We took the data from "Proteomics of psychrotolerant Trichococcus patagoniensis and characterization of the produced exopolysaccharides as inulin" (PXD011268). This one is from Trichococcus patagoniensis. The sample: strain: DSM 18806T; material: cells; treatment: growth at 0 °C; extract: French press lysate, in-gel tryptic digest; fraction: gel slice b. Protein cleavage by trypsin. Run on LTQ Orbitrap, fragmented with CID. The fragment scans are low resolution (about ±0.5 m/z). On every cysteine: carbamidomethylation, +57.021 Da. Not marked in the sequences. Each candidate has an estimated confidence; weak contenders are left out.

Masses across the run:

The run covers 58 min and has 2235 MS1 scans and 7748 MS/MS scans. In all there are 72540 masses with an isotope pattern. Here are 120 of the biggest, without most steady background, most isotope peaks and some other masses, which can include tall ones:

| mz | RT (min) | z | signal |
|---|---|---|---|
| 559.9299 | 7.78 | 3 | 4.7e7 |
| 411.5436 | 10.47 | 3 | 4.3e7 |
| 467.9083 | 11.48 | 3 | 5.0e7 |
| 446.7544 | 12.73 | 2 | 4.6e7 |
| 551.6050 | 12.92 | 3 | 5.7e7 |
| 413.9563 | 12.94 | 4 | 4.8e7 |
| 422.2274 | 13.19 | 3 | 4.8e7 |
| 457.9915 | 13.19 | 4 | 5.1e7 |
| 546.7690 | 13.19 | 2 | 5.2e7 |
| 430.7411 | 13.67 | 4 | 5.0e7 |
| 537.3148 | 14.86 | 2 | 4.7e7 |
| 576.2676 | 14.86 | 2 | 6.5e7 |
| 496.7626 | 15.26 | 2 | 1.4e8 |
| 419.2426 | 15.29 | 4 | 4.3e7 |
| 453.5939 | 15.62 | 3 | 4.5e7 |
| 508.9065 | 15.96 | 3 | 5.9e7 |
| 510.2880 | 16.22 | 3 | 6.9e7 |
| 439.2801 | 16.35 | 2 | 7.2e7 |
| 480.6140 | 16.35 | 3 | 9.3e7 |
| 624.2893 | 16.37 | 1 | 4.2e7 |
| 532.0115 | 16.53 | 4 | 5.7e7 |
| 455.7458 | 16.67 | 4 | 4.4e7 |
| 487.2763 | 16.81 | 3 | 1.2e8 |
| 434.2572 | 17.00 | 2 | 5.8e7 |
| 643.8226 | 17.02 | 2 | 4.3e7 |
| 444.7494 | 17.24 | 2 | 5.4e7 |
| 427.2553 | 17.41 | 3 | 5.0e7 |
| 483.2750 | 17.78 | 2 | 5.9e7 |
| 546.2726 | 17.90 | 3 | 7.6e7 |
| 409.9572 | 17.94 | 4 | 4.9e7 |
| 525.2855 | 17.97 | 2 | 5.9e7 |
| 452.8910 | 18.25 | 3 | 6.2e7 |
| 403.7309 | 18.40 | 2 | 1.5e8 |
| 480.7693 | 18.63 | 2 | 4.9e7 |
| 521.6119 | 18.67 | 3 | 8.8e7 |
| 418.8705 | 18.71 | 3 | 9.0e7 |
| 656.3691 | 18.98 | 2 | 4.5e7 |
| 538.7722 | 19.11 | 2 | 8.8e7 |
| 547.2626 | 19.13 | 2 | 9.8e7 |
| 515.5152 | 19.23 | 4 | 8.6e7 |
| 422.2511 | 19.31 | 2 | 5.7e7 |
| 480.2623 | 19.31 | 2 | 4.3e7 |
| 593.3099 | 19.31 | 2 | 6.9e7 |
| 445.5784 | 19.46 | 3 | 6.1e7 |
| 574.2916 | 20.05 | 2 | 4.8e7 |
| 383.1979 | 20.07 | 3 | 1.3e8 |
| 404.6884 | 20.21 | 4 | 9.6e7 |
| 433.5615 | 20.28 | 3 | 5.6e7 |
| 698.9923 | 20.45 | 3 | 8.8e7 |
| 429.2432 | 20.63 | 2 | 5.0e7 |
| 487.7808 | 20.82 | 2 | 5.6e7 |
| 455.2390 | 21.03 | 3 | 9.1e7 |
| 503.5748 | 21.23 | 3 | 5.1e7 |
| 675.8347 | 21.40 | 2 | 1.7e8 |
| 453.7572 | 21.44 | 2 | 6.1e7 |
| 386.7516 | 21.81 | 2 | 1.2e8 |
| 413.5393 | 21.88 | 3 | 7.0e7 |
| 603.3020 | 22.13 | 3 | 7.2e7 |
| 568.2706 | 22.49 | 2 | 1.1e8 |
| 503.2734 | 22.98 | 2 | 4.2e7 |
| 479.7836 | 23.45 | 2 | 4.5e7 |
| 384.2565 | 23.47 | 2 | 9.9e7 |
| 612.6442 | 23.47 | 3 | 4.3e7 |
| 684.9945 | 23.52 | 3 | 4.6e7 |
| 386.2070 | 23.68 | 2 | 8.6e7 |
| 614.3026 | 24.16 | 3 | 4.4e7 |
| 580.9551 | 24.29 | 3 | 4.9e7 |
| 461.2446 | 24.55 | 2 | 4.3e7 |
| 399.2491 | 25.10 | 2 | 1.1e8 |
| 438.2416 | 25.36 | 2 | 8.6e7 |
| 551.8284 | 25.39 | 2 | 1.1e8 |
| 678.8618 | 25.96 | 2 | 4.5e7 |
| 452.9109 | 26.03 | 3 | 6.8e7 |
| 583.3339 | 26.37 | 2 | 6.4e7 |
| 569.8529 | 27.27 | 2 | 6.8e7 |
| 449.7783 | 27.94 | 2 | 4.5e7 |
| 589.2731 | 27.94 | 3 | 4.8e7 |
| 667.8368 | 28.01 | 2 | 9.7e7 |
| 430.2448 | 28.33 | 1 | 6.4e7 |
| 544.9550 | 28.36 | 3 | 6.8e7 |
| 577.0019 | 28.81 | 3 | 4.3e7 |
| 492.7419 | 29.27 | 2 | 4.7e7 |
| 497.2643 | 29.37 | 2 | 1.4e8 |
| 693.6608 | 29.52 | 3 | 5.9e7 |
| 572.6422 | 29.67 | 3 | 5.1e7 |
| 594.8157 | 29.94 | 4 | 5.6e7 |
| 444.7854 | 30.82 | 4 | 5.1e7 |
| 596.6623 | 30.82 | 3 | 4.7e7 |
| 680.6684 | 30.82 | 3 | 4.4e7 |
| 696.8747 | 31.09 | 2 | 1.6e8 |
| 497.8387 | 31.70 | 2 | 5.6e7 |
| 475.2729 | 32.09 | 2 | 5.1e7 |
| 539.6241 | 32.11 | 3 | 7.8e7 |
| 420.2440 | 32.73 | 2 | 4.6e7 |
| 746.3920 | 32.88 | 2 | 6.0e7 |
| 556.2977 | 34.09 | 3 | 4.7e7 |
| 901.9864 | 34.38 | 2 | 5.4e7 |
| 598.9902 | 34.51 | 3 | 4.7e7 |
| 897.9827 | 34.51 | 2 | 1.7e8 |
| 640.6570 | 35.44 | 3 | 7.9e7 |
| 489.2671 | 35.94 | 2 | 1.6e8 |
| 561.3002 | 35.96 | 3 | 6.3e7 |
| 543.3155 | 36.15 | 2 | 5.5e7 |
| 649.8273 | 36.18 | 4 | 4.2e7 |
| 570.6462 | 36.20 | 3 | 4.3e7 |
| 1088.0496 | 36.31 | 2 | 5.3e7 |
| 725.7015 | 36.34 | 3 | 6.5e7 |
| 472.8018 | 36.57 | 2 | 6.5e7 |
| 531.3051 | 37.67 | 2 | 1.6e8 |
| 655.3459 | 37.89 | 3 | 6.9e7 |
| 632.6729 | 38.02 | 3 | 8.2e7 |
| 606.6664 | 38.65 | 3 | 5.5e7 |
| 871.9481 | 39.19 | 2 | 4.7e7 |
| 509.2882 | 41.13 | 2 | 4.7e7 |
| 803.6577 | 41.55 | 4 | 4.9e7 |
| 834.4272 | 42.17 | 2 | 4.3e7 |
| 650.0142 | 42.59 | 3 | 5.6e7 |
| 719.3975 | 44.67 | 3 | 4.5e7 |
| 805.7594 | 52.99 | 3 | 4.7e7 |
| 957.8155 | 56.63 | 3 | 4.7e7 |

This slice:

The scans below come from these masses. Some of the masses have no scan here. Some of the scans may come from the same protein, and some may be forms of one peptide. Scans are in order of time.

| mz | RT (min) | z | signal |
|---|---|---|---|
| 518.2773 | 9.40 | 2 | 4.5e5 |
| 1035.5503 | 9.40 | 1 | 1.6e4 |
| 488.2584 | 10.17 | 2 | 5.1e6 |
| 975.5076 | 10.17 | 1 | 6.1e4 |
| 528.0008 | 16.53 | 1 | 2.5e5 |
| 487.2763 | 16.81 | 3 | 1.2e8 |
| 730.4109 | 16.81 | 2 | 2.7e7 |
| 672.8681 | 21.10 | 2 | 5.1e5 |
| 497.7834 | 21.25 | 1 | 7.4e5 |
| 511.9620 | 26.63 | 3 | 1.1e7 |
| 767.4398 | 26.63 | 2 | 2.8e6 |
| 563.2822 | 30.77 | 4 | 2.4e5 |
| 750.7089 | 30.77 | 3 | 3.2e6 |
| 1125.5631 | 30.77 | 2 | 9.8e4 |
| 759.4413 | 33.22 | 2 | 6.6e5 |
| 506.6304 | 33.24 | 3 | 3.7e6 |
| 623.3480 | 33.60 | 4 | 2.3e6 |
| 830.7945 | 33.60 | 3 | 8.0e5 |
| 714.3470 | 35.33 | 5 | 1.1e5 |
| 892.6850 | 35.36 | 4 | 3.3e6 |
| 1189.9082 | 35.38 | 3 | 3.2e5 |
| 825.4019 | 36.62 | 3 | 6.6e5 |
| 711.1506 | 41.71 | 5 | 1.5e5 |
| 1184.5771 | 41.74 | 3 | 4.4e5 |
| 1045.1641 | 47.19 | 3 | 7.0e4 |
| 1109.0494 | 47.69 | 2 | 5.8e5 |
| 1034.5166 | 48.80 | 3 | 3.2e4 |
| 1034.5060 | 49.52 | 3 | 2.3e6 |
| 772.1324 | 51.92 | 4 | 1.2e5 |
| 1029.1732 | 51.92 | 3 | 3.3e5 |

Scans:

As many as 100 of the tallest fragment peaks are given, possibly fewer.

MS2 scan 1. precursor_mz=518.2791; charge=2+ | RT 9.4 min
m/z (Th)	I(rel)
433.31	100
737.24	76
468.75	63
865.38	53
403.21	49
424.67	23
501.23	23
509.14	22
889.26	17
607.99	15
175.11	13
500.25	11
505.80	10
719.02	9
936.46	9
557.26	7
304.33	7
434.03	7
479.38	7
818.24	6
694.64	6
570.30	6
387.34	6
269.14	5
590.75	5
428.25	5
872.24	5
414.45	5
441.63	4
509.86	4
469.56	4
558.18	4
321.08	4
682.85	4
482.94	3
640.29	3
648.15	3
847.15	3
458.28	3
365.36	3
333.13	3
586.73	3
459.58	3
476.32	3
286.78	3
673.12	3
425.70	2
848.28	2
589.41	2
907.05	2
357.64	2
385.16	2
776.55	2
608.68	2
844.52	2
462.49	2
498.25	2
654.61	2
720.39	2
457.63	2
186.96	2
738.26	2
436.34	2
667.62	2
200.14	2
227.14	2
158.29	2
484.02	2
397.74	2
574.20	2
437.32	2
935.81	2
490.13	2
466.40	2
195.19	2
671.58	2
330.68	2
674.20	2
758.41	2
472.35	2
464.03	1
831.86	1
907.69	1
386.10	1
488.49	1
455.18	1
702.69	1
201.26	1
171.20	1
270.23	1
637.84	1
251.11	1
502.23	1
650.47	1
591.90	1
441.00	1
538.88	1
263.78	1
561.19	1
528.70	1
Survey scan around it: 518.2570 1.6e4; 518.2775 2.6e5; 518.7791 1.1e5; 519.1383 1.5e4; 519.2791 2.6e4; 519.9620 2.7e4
Shortlist:
1. VAKEENFAK | 0.99
From: Pyruvate kinase (C8U37_10753, A0A2T5ILI6)
Matched peaks:
- b4, 428.25
- y7^2, 433.31
- y8^2, 468.75
- parent-18^2, 509.14
- b5, 557.26
- y5, 607.99
- y6, 737.24
- y6 isotope, 738.26
- b7, 818.24
- y7, 865.38
- b8-17, 872.24
- b8, 889.26
- y8, 936.46

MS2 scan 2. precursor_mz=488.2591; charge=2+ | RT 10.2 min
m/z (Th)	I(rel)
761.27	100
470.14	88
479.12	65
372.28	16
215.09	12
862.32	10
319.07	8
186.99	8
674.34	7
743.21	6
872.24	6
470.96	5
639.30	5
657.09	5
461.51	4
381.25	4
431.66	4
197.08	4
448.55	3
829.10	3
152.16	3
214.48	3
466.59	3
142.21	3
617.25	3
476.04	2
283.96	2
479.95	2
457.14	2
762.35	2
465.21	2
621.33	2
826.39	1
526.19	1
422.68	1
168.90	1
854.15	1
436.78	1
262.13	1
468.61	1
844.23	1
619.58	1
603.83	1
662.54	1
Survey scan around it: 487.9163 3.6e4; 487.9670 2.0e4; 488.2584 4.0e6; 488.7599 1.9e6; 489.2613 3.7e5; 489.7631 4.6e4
Shortlist:
1. LTSGQGIGDK | 0.99
From: Pyruvate kinase (C8U37_10753, A0A2T5ILI6)
Matched peaks:
- a2, 186.99
- b2-18, 197.08
- b2, 215.09
- b3-18, 283.96
- y3, 319.07
- y8-18^2, 372.28
- y8^2, 381.25
- y9^2, 431.66
- b5-17, 470.14
- b5-17 isotope, 470.96
- parent-18^2, 479.12
- b6-18, 526.19
- y6, 617.25
- b7-18, 639.30
- y7, 674.34
- y8-18, 743.21
- y8, 761.27
- y8 isotope, 762.35
- y9, 862.32

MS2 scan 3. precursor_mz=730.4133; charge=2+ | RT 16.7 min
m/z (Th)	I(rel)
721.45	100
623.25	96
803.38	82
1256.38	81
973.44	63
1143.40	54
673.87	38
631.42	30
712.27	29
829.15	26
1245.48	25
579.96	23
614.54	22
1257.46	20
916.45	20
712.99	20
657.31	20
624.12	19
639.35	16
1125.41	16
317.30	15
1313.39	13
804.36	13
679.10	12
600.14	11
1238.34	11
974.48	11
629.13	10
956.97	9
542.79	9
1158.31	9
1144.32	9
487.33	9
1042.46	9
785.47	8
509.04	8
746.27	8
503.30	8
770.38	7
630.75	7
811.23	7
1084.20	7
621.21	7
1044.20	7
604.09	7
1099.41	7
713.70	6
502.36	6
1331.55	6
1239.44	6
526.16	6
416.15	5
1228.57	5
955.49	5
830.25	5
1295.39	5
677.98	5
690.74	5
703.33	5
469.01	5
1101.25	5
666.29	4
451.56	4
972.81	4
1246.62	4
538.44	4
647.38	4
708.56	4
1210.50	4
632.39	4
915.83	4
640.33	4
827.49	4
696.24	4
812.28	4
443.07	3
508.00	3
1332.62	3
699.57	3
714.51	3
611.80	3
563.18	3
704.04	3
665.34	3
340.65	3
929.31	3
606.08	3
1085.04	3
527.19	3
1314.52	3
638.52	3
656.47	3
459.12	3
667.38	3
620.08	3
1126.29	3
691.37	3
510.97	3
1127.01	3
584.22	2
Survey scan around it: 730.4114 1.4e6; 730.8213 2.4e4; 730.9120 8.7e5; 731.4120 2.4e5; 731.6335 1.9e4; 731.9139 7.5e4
Compared with scan 2, this peptide measures about 484.31 Da heavier. Moved by the same mass, divided by the ion's charge: scan 2's y3 to 803.38 (y8 here), y7 to 1158.31 (y12 here), y8 to 1245.48 (y13 here), y8^2 to 623.25 (y13^2 here), y9^2 to 673.87 (y14^2 here).
Shortlist:
1. LTSGQGIGDKSVIGK | 0.99
From: Pyruvate kinase (C8U37_10753, A0A2T5ILI6)
Matched peaks:
- y3, 317.30
- y4, 416.15
- a5, 459.12
- b5-18, 469.01
- b5 or y10^2, 487.33
- y5, 503.30
- b6-18, 526.16
- y12^2, 579.96
- y13^2, 623.25
- y6, 631.42
- y6 isotope, 632.39
- b7-18, 639.35
- b7, 657.31
- y14^2, 673.87
- b8-18, 696.24
- parent-18^2, 721.45
- y7, 746.27
- y8, 803.38
- y8 isotope, 804.36
- b9-18, 811.23
- b9, 829.15
- b9 isotope, 830.25
- y9, 916.45
- y10-18, 955.49
- y10, 973.44
- y10 isotope, 974.48
- b12-18, 1125.41
- b12-18 isotope, 1126.29
- b12, 1143.40
- b12 isotope, 1144.32
- y12, 1158.31
- y13, 1245.48
- y13 isotope, 1246.62
- b13, 1256.38
- b13 isotope, 1257.46
- b14, 1313.39
- b14 isotope, 1314.52

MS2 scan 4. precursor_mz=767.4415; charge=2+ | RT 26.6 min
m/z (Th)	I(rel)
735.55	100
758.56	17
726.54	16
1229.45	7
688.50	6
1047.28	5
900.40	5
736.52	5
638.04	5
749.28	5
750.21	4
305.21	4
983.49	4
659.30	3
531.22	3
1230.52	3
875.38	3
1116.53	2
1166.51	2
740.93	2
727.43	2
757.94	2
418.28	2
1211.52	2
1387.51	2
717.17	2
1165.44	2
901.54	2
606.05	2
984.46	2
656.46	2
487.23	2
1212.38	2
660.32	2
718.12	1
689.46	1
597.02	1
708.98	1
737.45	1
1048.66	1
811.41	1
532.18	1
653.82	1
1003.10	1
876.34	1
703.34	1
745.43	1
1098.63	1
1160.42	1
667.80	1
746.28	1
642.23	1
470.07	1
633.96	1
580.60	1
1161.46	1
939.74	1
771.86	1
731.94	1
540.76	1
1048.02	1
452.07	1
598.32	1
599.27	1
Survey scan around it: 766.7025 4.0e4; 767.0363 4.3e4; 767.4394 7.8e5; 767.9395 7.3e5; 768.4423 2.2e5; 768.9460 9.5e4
Shortlist:
1. GTTNLM[Oxidation]KIQLIGTK | 0.99
From: Pyruvate kinase (C8U37_10753, A0A2T5ILI6)
Matched peaks:
- y3, 305.21
- y4, 418.28
- y5, 531.22
- y5 isotope, 532.18
- y11^2, 638.04
- y6, 659.30
- y6 isotope, 660.32
- y12^2, 688.50
- parent-18^2, 758.56
- b8, 875.38
- b8 isotope, 876.34
- y8, 900.40
- y8 isotope, 901.54
- b10, 1116.53
- b11-18, 1211.52
- b11-18 isotope, 1212.38
- b11, 1229.45
- b11 isotope, 1230.52
- b13, 1387.51

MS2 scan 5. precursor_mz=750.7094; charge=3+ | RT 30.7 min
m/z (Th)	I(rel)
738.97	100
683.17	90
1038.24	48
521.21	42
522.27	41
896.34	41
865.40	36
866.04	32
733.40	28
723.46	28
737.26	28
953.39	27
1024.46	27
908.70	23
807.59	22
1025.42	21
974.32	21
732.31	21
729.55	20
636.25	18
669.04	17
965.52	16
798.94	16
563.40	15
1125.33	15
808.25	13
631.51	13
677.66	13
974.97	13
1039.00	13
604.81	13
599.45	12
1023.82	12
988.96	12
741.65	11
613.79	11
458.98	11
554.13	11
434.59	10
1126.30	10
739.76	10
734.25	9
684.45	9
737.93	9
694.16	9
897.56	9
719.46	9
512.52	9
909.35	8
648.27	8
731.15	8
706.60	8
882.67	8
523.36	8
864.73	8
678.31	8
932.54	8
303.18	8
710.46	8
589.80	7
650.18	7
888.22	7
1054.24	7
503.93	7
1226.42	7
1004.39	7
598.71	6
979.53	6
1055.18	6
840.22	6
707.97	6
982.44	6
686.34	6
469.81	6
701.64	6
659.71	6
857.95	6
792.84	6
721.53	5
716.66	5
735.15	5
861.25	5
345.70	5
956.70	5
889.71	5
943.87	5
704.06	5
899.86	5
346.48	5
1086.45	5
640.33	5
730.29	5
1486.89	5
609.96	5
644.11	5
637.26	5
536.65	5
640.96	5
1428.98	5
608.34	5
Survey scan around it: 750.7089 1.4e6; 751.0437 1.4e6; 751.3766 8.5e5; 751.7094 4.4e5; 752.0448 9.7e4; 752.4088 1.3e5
Shortlist:
1. CNALGKPVITATQM[Oxidation]LDSMQR | 0.99
From: Pyruvate kinase (C8U37_10753, A0A2T5ILI6)
Matched peaks:
- y2, 303.18
- b4, 458.98
- y4, 521.21
- b11^2 or y9^2, 563.40
- y10^2, 598.71
- b12-18^2, 604.81
- b12^2, 613.79
- y5, 636.25
- y5 isotope, 637.26
- b13-18^2, 669.04
- b13^2, 677.66
- y6-17, 732.31
- b15-18^2, 798.94
- b15^2, 808.25
- b16^2, 865.40
- y7, 896.34
- b17^2, 909.35
- b9, 953.39
- b18-18^2, 965.52
- b18^2, 974.32
- y18^2, 988.96
- y8, 1024.46
- y8 isotope, 1025.42
- b19^2, 1038.24
- y9, 1125.33
- y9 isotope, 1126.30

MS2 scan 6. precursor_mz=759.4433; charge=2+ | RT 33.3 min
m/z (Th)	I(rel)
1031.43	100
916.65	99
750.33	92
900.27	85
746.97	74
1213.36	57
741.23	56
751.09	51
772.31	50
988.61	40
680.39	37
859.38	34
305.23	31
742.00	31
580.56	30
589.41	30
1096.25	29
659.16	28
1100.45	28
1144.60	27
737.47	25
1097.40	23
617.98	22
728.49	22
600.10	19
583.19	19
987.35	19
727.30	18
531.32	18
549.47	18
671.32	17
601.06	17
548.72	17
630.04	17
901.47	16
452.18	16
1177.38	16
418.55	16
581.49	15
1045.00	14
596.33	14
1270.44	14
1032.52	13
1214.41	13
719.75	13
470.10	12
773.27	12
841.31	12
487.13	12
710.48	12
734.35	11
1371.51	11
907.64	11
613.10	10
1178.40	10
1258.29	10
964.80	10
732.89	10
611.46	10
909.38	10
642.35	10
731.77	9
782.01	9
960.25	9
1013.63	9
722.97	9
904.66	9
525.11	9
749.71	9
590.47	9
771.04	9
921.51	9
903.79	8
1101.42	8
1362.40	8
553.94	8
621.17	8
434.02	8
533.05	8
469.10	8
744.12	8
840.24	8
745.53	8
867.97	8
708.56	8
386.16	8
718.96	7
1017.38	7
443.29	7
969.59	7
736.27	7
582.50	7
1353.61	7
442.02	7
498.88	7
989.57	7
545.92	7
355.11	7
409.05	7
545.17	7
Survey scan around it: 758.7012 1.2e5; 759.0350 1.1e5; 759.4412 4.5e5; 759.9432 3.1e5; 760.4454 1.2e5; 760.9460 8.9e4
Against scan 4, this peptide measures about 16.00 Da lighter. Shared peaks include that scan's y3, y5, y6 and y8. Shifted by that mass, divided by the ion's charge: that scan's b8 to 859.38, b10 to 1100.45, b11 to 1213.36, b13 to 1371.51, y12^2 to 680.39.
Shortlist:
1. GTTNLMKIQLIGTK | 0.99
From: Pyruvate kinase (C8U37_10753, A0A2T5ILI6)
Matched peaks:
- y3, 305.23
- b5-18, 469.10
- b5-17, 470.10
- b5, 487.13
- y5, 531.32
- b6-18, 600.10
- b6, 617.98
- y6, 659.16
- y12^2, 680.39
- parent-18^2, 750.33
- y7, 772.31
- y7 isotope, 773.27
- b8-18, 841.31
- b8, 859.38
- y8, 900.27
- y8 isotope, 901.47
- b9, 987.35
- y9, 1031.43
- y9 isotope, 1032.52
- b10, 1100.45
- b10 isotope, 1101.42
- y10, 1144.60
- b11, 1213.36
- b11 isotope, 1214.41
- b12, 1270.44
- b13-18, 1353.61
- b13, 1371.51

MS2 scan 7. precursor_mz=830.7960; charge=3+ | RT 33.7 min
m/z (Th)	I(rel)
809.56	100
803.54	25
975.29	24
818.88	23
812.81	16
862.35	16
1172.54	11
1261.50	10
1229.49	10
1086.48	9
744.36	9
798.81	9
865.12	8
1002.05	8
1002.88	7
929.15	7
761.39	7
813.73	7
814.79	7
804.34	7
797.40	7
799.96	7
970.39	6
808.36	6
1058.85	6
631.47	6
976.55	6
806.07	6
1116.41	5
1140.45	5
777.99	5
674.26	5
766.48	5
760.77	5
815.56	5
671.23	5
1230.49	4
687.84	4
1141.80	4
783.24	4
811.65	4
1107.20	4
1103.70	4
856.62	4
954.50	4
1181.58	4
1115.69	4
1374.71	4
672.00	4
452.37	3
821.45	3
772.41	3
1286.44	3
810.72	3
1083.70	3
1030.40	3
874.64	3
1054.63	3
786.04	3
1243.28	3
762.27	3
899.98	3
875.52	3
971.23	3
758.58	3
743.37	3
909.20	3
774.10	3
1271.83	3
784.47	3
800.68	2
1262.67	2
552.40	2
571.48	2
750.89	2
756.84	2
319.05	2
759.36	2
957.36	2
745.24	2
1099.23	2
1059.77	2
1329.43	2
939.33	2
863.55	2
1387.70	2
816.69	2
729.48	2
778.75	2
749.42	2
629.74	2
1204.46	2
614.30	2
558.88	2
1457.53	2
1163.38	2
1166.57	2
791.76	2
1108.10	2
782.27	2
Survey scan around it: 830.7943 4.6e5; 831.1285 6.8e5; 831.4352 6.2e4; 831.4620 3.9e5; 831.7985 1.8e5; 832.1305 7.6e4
Relative to scan 4, this peptide measures about 956.50 Da heavier. Shared peaks include that scan's b11 and b13. Moved by the same mass: that scan's y3 to 1261.50 (y13 here), y4 to 1374.71 (y14 here).
Shortlist:
1. GTTNLM[Oxidation]KIQLIGTKLTSGQGIGDK | 0.99
From: Pyruvate kinase (C8U37_10753, A0A2T5ILI6)
Matched peaks:
- y3, 319.05
- y7, 674.26
- y14^2, 687.84
- y16^2, 808.36
- y9, 862.35
- y9 isotope, 863.55
- y17^2, 865.12
- y10, 975.29
- b21^2 or y11-17, 1086.48
- b23^2, 1172.54
- y12, 1204.46
- b11, 1229.49
- b11 isotope, 1230.49
- y13, 1261.50
- y13 isotope, 1262.67
- b12, 1286.44
- y14, 1374.71
- b13, 1387.70

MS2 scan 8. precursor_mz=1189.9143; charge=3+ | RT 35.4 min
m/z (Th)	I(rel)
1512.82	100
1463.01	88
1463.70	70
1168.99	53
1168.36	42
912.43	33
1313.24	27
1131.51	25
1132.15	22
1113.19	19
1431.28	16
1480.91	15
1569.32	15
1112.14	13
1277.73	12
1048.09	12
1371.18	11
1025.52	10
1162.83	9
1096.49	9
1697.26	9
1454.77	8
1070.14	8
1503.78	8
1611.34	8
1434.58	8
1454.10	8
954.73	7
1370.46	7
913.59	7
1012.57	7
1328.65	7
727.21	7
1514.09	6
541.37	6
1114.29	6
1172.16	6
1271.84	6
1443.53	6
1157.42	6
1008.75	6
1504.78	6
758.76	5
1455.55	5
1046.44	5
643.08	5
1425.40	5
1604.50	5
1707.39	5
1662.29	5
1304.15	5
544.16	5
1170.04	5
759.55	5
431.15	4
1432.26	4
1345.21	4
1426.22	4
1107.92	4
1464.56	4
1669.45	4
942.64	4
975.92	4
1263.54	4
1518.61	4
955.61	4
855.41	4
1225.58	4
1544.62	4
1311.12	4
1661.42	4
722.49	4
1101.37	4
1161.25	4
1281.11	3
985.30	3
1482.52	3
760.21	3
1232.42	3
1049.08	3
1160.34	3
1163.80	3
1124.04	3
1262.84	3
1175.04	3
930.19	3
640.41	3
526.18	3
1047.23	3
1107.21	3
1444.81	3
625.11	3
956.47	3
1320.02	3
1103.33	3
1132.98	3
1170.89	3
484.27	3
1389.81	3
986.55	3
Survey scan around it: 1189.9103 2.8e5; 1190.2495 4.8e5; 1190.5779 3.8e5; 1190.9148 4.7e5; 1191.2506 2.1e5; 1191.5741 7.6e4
Shortlist:
1. TEEAIVGQDAFALKAYSNTDM[Oxidation]AEAIGQSVGHTAR | 0.99
From: Pyruvate kinase (C8U37_10753, A0A2T5ILI6)
Matched peaks:
- b4, 431.15
- y4, 484.27
- b5-18, 526.18
- y5, 541.37
- b5, 544.16
- y6, 640.41
- y7, 727.21
- y8, 855.41
- y9, 912.43
- y9 isotope, 913.59
- y19^2, 1012.57
- y10, 1025.52
- y20^2, 1048.09
- y11, 1096.49
- y21^2, 1112.14
- y32^3, 1113.19
- b33^3, 1132.15
- y22^2, 1168.99
- b22^2, 1172.16
- y12, 1225.58
- b12, 1232.42
- y24^2, 1277.73
- y25^2, 1313.24
- y14, 1443.53
- y28^2, 1463.01
- y29^2, 1512.82
- b15, 1544.62
- y30^2, 1569.32
- b31^2, 1611.34
- y32^2, 1669.45
- b33^2, 1697.26

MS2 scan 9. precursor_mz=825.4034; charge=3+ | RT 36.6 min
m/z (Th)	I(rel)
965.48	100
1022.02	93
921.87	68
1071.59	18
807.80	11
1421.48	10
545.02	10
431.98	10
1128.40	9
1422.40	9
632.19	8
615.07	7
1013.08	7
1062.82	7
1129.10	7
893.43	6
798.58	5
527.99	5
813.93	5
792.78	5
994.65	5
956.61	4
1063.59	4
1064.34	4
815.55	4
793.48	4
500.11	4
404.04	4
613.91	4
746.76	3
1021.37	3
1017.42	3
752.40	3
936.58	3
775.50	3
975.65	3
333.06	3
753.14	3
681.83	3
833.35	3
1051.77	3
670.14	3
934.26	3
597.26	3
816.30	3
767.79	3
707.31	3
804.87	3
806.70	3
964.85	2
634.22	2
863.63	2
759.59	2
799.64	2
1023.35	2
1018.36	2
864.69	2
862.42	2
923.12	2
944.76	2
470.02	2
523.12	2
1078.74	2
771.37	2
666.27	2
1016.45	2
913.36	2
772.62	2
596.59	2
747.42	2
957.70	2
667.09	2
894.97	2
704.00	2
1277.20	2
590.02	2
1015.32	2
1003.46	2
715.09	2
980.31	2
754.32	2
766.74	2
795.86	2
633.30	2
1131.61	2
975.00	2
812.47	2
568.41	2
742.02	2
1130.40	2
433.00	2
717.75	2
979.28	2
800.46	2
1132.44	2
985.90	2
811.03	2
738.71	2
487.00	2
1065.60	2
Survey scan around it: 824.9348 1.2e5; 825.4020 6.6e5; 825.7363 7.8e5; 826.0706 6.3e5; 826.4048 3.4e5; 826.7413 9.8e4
Shortlist:
1. AFNVLSGQDEGAIDYIDYNNKK | 0.90
From: Methionine synthase (C8U37_12421, A0A2T5IBA8)
Matched peaks:
- b3, 333.06
- b4, 431.98
- b4 isotope, 433.00
- b5, 545.02
- b6, 632.19
- b6 isotope, 633.30
- y5, 666.27
- y12^2, 707.31
- y15^2, 893.43
- y16^2, 921.87
- y17^2, 965.48
- y18^2, 1022.02
- y19^2, 1071.59
- y20^2, 1128.40

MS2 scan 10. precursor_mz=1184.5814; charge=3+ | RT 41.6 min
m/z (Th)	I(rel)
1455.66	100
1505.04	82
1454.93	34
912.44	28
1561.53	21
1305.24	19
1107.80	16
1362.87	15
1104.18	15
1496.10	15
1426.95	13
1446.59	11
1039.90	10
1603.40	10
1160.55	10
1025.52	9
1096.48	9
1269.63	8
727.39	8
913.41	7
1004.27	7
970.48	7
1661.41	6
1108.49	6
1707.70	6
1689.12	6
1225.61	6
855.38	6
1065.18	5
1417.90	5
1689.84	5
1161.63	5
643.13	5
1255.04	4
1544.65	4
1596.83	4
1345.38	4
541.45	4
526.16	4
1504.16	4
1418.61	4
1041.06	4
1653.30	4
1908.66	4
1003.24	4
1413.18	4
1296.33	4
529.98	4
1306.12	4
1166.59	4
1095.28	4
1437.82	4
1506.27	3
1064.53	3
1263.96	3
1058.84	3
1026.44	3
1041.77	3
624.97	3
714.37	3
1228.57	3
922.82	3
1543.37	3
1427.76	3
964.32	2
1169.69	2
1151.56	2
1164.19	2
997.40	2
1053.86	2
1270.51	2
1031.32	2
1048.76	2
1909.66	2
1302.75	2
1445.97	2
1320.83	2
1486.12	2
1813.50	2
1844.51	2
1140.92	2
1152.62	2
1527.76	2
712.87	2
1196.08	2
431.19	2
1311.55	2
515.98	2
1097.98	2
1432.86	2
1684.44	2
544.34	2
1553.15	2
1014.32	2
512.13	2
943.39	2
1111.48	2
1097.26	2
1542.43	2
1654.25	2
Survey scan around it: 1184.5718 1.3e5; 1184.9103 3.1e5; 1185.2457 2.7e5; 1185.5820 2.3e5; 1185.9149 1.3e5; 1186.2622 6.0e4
Compared with scan 8, this peptide measures about 16.00 Da lighter. Recurring here: scan 8's b4, b5, y7, y8, y9, y10, y11 and y12. Shifted by that mass, divided by the ion's charge: scan 8's b22^2 to 1164.19, b31^2 to 1603.40, y20^2 to 1039.90, y21^2 to 1104.18, y22^2 to 1160.55.
Shortlist:
1. TEEAIVGQDAFALKAYSNTDMAEAIGQSVGHTAR | 0.99
From: Pyruvate kinase (C8U37_10753, A0A2T5ILI6)
Matched peaks:
- b4, 431.19
- b5, 544.34
- y14^2, 714.37
- y7, 727.39
- y8, 855.38
- y9, 912.44
- y9 isotope, 913.41
- y18^2, 922.82
- b9, 943.39
- b10-17, 997.40
- y10, 1025.52
- y10 isotope, 1026.44
- y20^2, 1039.90
- y11, 1096.48
- y21^2, 1104.18
- y32^3, 1107.80
- y22^2, 1160.55
- b22^2, 1164.19
- y12, 1225.61
- b23^2, 1228.57
- y24^2, 1269.63
- y25^2, 1305.24
- b25^2, 1320.83
- y26^2, 1362.87
- b27^2, 1413.18
- y27^2, 1426.95
- y28-17^2 or y28-18^2, 1446.59
- y28^2, 1455.66
- y29-17^2 or y29-18^2, 1496.10
- y29^2, 1505.04
- b15-17, 1527.76
- y30^2, 1561.53
- y31^2, 1596.83
- b31^2, 1603.40
- y32^2, 1661.41

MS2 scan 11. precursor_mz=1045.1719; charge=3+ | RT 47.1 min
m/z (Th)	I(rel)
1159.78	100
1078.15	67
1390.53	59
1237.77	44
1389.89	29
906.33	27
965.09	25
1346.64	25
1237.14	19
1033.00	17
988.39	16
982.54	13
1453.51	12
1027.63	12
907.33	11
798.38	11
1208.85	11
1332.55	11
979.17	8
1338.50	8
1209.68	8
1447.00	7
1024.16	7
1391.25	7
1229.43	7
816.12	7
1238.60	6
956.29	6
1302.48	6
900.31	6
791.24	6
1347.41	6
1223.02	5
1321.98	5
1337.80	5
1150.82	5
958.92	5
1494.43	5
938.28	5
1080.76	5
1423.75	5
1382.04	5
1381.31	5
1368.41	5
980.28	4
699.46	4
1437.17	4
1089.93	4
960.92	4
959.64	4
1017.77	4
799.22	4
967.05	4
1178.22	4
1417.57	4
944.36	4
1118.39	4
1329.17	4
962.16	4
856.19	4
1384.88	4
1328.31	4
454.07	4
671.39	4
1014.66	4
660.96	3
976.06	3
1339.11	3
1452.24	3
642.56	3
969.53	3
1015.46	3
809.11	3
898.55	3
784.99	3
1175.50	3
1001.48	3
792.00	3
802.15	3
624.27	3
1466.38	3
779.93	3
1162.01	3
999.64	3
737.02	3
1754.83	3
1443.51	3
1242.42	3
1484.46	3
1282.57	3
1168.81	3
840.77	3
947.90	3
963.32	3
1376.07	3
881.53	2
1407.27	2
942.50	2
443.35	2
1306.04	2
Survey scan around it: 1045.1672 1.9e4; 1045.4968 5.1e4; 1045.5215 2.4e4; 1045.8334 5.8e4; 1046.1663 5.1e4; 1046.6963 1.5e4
Shortlist:
1. GLALSW[Dioxidation]GVYPFVTEKPDSTDEM[Oxidation]MELAAK | 0.45
2. GLALSW[Dioxidation]GVYPFVTEKPDSTDEMM[Oxidation]ELAAK | 0.45
From: Pyruvate kinase (C8U37_10753, A0A2T5ILI6)
Matched peaks for the first candidate:
- b8-18, 798.38
- b8-18 isotope, 799.22
- y16^2, 906.33
- y25^3, 965.09
- y26^3, 988.39
- y19^2, 1078.15
- y20^2, 1159.78
- y21^2, 1208.85
- y22^2, 1237.77
- y23^2, 1346.64
- y24^2, 1390.53
- b13, 1423.75
- y13, 1453.51

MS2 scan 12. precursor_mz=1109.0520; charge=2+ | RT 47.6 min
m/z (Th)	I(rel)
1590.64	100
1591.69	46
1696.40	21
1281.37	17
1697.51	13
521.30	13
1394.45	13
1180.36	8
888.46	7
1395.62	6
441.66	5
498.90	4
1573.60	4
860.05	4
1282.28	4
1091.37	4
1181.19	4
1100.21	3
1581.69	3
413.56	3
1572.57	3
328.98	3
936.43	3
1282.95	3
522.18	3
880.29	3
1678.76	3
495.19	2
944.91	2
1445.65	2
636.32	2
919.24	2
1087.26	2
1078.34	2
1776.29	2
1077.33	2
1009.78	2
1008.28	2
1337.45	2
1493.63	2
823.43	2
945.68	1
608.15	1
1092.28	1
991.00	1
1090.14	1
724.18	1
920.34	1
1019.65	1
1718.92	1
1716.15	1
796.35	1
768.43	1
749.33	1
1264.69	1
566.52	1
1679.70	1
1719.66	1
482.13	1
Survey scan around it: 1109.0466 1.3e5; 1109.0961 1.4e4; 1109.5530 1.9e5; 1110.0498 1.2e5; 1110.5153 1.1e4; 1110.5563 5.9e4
Shortlist:
1. CN[Ammonia-loss]ALGKPVITATQMLDSMQR | 0.75
From: Pyruvate kinase (C8U37_10753, A0A2T5ILI6), if the peptide is right
Matched peaks:
- b3, 328.98
- b5, 498.90
- y4, 521.30
- y4 isotope, 522.18
- y5, 636.32
- y15^2, 860.05
- y7, 880.29
- y16^2, 888.46
- b9-17, 919.24
- b9-17 isotope, 920.34
- b9, 936.43
- y17^2, 944.91
- y8, 1008.28
- y10, 1180.36
- y10 isotope, 1181.19
- y11, 1281.37
- y11 isotope, 1282.28
- y12, 1394.45
- y12 isotope, 1395.62
- y14-18, 1572.57
- y14-17, 1573.60
- b15, 1581.69
- y14, 1590.64
- y14 isotope, 1591.69
- b16-18, 1678.76
- b16, 1696.40
- b16 isotope, 1697.51

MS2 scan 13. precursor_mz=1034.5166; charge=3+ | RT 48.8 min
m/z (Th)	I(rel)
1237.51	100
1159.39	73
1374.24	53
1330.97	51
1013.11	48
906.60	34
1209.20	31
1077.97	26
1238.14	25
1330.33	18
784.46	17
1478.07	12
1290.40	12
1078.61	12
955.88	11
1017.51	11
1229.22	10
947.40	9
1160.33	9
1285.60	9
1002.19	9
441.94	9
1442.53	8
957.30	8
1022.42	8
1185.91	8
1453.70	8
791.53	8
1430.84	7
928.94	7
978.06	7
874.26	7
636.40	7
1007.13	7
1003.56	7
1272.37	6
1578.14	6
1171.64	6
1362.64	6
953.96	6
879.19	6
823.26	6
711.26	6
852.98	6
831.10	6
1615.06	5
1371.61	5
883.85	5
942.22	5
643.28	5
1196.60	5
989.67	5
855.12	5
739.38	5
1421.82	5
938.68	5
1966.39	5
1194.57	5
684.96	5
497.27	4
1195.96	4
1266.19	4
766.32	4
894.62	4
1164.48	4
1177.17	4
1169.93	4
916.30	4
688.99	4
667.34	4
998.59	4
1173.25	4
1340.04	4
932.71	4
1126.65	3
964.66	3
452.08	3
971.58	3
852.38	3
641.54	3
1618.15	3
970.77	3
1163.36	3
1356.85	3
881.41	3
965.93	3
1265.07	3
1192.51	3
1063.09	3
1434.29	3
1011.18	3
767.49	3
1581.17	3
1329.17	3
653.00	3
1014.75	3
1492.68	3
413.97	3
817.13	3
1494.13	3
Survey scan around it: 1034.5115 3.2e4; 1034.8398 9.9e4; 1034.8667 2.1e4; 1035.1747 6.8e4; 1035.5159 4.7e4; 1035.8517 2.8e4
Shortlist:
1. GLALSWGVYPFVTEKPDSTDEM[Oxidation]MELAAK | 0.50
2. GLALSWGVYPFVTEKPDSTDEMM[Oxidation]ELAAK | 0.40
From: Pyruvate kinase (C8U37_10753, A0A2T5ILI6)
Matched peaks for the first candidate:
- b5, 441.94
- b8-18, 766.32
- b8, 784.46
- y16^2, 906.60
- b9, 947.40
- y17^2, 955.88
- y19^2, 1077.97
- y20^2, 1159.39
- y21^2, 1209.20
- y22^2, 1237.51
- b12, 1290.40
- y23^2, 1330.97
- y24^2, 1374.24
- b26^2, 1442.53
- b27^2, 1478.07

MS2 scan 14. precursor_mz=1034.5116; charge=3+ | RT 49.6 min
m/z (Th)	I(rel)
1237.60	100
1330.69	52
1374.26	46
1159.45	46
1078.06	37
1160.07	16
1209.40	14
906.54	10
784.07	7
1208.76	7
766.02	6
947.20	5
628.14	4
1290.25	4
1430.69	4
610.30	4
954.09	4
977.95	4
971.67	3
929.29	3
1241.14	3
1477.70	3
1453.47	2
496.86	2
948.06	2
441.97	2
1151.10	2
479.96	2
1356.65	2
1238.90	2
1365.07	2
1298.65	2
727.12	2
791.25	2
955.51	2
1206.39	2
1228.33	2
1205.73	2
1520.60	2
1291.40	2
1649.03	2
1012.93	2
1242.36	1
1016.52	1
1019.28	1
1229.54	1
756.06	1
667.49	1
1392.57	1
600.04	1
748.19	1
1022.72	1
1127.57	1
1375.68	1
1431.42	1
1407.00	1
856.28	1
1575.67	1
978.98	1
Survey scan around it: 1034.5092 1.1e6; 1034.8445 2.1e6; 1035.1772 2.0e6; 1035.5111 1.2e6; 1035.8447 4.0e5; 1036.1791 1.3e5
Shortlist:
1. GLALSWGVYPFVTEKPDSTDEM[Oxidation]MELAAK | 0.50
2. GLALSWGVYPFVTEKPDSTDEMM[Oxidation]ELAAK | 0.45
From: Pyruvate kinase (C8U37_10753, A0A2T5ILI6)
Matched peaks for the first candidate:
- b5, 441.97
- b6, 628.14
- b8-18, 766.02
- b8, 784.07
- y16^2, 906.54
- b9-18, 929.29
- b9, 947.20
- b9 isotope, 948.06
- y25^3, 954.09
- y19^2, 1078.06
- y20^2, 1159.45
- y21^2, 1209.40
- y22^2, 1237.60
- y11, 1241.14
- b12, 1290.25
- b12 isotope, 1291.40
- y23^2, 1330.69
- y24^2, 1374.26
- y25^2, 1430.69
- y13, 1453.47

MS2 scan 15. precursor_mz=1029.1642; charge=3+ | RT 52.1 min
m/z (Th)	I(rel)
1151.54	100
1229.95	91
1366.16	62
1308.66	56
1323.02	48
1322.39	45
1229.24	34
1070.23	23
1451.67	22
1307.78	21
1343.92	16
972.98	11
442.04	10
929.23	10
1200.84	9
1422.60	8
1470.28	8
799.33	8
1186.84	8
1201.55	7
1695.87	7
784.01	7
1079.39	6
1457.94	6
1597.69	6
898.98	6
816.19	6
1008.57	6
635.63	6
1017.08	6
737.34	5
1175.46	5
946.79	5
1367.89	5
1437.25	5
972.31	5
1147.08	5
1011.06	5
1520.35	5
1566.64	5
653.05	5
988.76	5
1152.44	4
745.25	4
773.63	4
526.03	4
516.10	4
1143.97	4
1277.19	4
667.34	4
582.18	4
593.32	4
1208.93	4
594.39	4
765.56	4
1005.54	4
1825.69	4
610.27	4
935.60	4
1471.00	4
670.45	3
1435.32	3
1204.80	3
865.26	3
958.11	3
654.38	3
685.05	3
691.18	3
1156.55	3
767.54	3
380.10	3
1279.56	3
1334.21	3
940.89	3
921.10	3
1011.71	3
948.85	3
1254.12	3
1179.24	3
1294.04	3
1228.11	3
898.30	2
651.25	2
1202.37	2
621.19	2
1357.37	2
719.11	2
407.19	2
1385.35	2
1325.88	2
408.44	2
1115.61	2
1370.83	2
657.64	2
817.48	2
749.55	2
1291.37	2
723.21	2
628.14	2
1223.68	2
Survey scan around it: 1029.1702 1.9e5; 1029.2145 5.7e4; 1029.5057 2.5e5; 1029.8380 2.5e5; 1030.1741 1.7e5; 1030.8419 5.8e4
Shortlist:
1. GLALSWGVYPFVTEKPDSTDEMMELAAK | 0.90
From: Pyruvate kinase (C8U37_10753, A0A2T5ILI6)
Matched peaks:
- b5, 442.04
- b7-18, 667.34
- y19^2, 1070.23
- b21^2, 1147.08
- y20^2, 1151.54
- y21^2, 1200.84
- y22^2, 1229.95
- y23^2, 1323.02
- y24^2, 1366.16
- y25^2, 1422.60
- b27^2, 1470.28

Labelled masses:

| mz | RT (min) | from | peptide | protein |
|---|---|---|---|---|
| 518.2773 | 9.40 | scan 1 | VAKEENFAK | Pyruvate kinase (A0A2T5ILI6) |
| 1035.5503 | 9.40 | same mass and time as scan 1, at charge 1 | VAKEENFAK | Pyruvate kinase (A0A2T5ILI6) |
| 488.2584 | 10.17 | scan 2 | LTSGQGIGDK | Pyruvate kinase (A0A2T5ILI6) |
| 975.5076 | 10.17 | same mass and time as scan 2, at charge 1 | LTSGQGIGDK | Pyruvate kinase (A0A2T5ILI6) |
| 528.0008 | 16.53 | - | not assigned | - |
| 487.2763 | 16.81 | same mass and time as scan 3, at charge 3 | LTSGQGIGDKSVIGK | Pyruvate kinase (A0A2T5ILI6) |
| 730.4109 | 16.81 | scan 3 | LTSGQGIGDKSVIGK | Pyruvate kinase (A0A2T5ILI6) |
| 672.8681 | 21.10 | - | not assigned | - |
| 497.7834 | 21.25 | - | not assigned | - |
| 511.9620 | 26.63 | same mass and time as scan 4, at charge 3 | GTTNLM[Oxidation]KIQLIGTK | Pyruvate kinase (A0A2T5ILI6) |
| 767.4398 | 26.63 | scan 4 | GTTNLM[Oxidation]KIQLIGTK | Pyruvate kinase (A0A2T5ILI6) |
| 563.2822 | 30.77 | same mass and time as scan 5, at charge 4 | CNALGKPVITATQM[Oxidation]LDSMQR | Pyruvate kinase (A0A2T5ILI6) |
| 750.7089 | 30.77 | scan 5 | CNALGKPVITATQM[Oxidation]LDSMQR | Pyruvate kinase (A0A2T5ILI6) |
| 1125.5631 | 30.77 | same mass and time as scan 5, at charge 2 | CNALGKPVITATQM[Oxidation]LDSMQR | Pyruvate kinase (A0A2T5ILI6) |
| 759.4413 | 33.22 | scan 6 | GTTNLMKIQLIGTK | Pyruvate kinase (A0A2T5ILI6) |
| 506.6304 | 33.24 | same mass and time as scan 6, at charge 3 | GTTNLMKIQLIGTK | Pyruvate kinase (A0A2T5ILI6) |
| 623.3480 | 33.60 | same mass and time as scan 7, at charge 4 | GTTNLM[Oxidation]KIQLIGTKLTSGQGIGDK | Pyruvate kinase (A0A2T5ILI6) |
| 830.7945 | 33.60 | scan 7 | GTTNLM[Oxidation]KIQLIGTKLTSGQGIGDK | Pyruvate kinase (A0A2T5ILI6) |
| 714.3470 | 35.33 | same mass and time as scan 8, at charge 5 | TEEAIVGQDAFALKAYSNTDM[Oxidation]AEAIGQSVGHTAR | Pyruvate kinase (A0A2T5ILI6) |
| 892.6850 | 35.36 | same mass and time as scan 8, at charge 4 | TEEAIVGQDAFALKAYSNTDM[Oxidation]AEAIGQSVGHTAR | Pyruvate kinase (A0A2T5ILI6) |
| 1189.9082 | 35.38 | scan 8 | TEEAIVGQDAFALKAYSNTDM[Oxidation]AEAIGQSVGHTAR | Pyruvate kinase (A0A2T5ILI6) |
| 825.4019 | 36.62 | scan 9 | AFNVLSGQDEGAIDYIDYNNKK | Methionine synthase (A0A2T5IBA8) |
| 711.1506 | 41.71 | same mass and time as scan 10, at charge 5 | TEEAIVGQDAFALKAYSNTDMAEAIGQSVGHTAR | Pyruvate kinase (A0A2T5ILI6) |
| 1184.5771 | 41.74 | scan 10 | TEEAIVGQDAFALKAYSNTDMAEAIGQSVGHTAR | Pyruvate kinase (A0A2T5ILI6) |
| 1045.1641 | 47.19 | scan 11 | GLALSW[Dioxidation]GVYPFVTEKPDSTDEM[Oxidation]MELAAK (site uncertain) | Pyruvate kinase (A0A2T5ILI6) |
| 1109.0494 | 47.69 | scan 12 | CN[Ammonia-loss]ALGKPVITATQMLDSMQR (uncertain) | Pyruvate kinase (A0A2T5ILI6), if the peptide is right |
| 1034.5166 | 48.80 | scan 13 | GLALSWGVYPFVTEKPDSTDEM[Oxidation]MELAAK (site uncertain) | Pyruvate kinase (A0A2T5ILI6) |
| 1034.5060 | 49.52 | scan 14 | GLALSWGVYPFVTEKPDSTDEM[Oxidation]MELAAK (site uncertain) | Pyruvate kinase (A0A2T5ILI6) |
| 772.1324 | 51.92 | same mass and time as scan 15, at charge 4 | GLALSWGVYPFVTEKPDSTDEMMELAAK | Pyruvate kinase (A0A2T5ILI6) |
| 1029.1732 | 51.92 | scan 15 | GLALSWGVYPFVTEKPDSTDEMMELAAK | Pyruvate kinase (A0A2T5ILI6) |

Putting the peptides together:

- Scans 1, 2, 3, 4, 5, 6, 7, 8, 10, 11, 13, 14 and 15: 8 peptides of Pyruvate kinase (C8U37_10753, A0A2T5ILI6). These scans cover residues 267-286, 335-368, 409-445 and 462-490 of its 585 residues. Scan 12 may belong here too.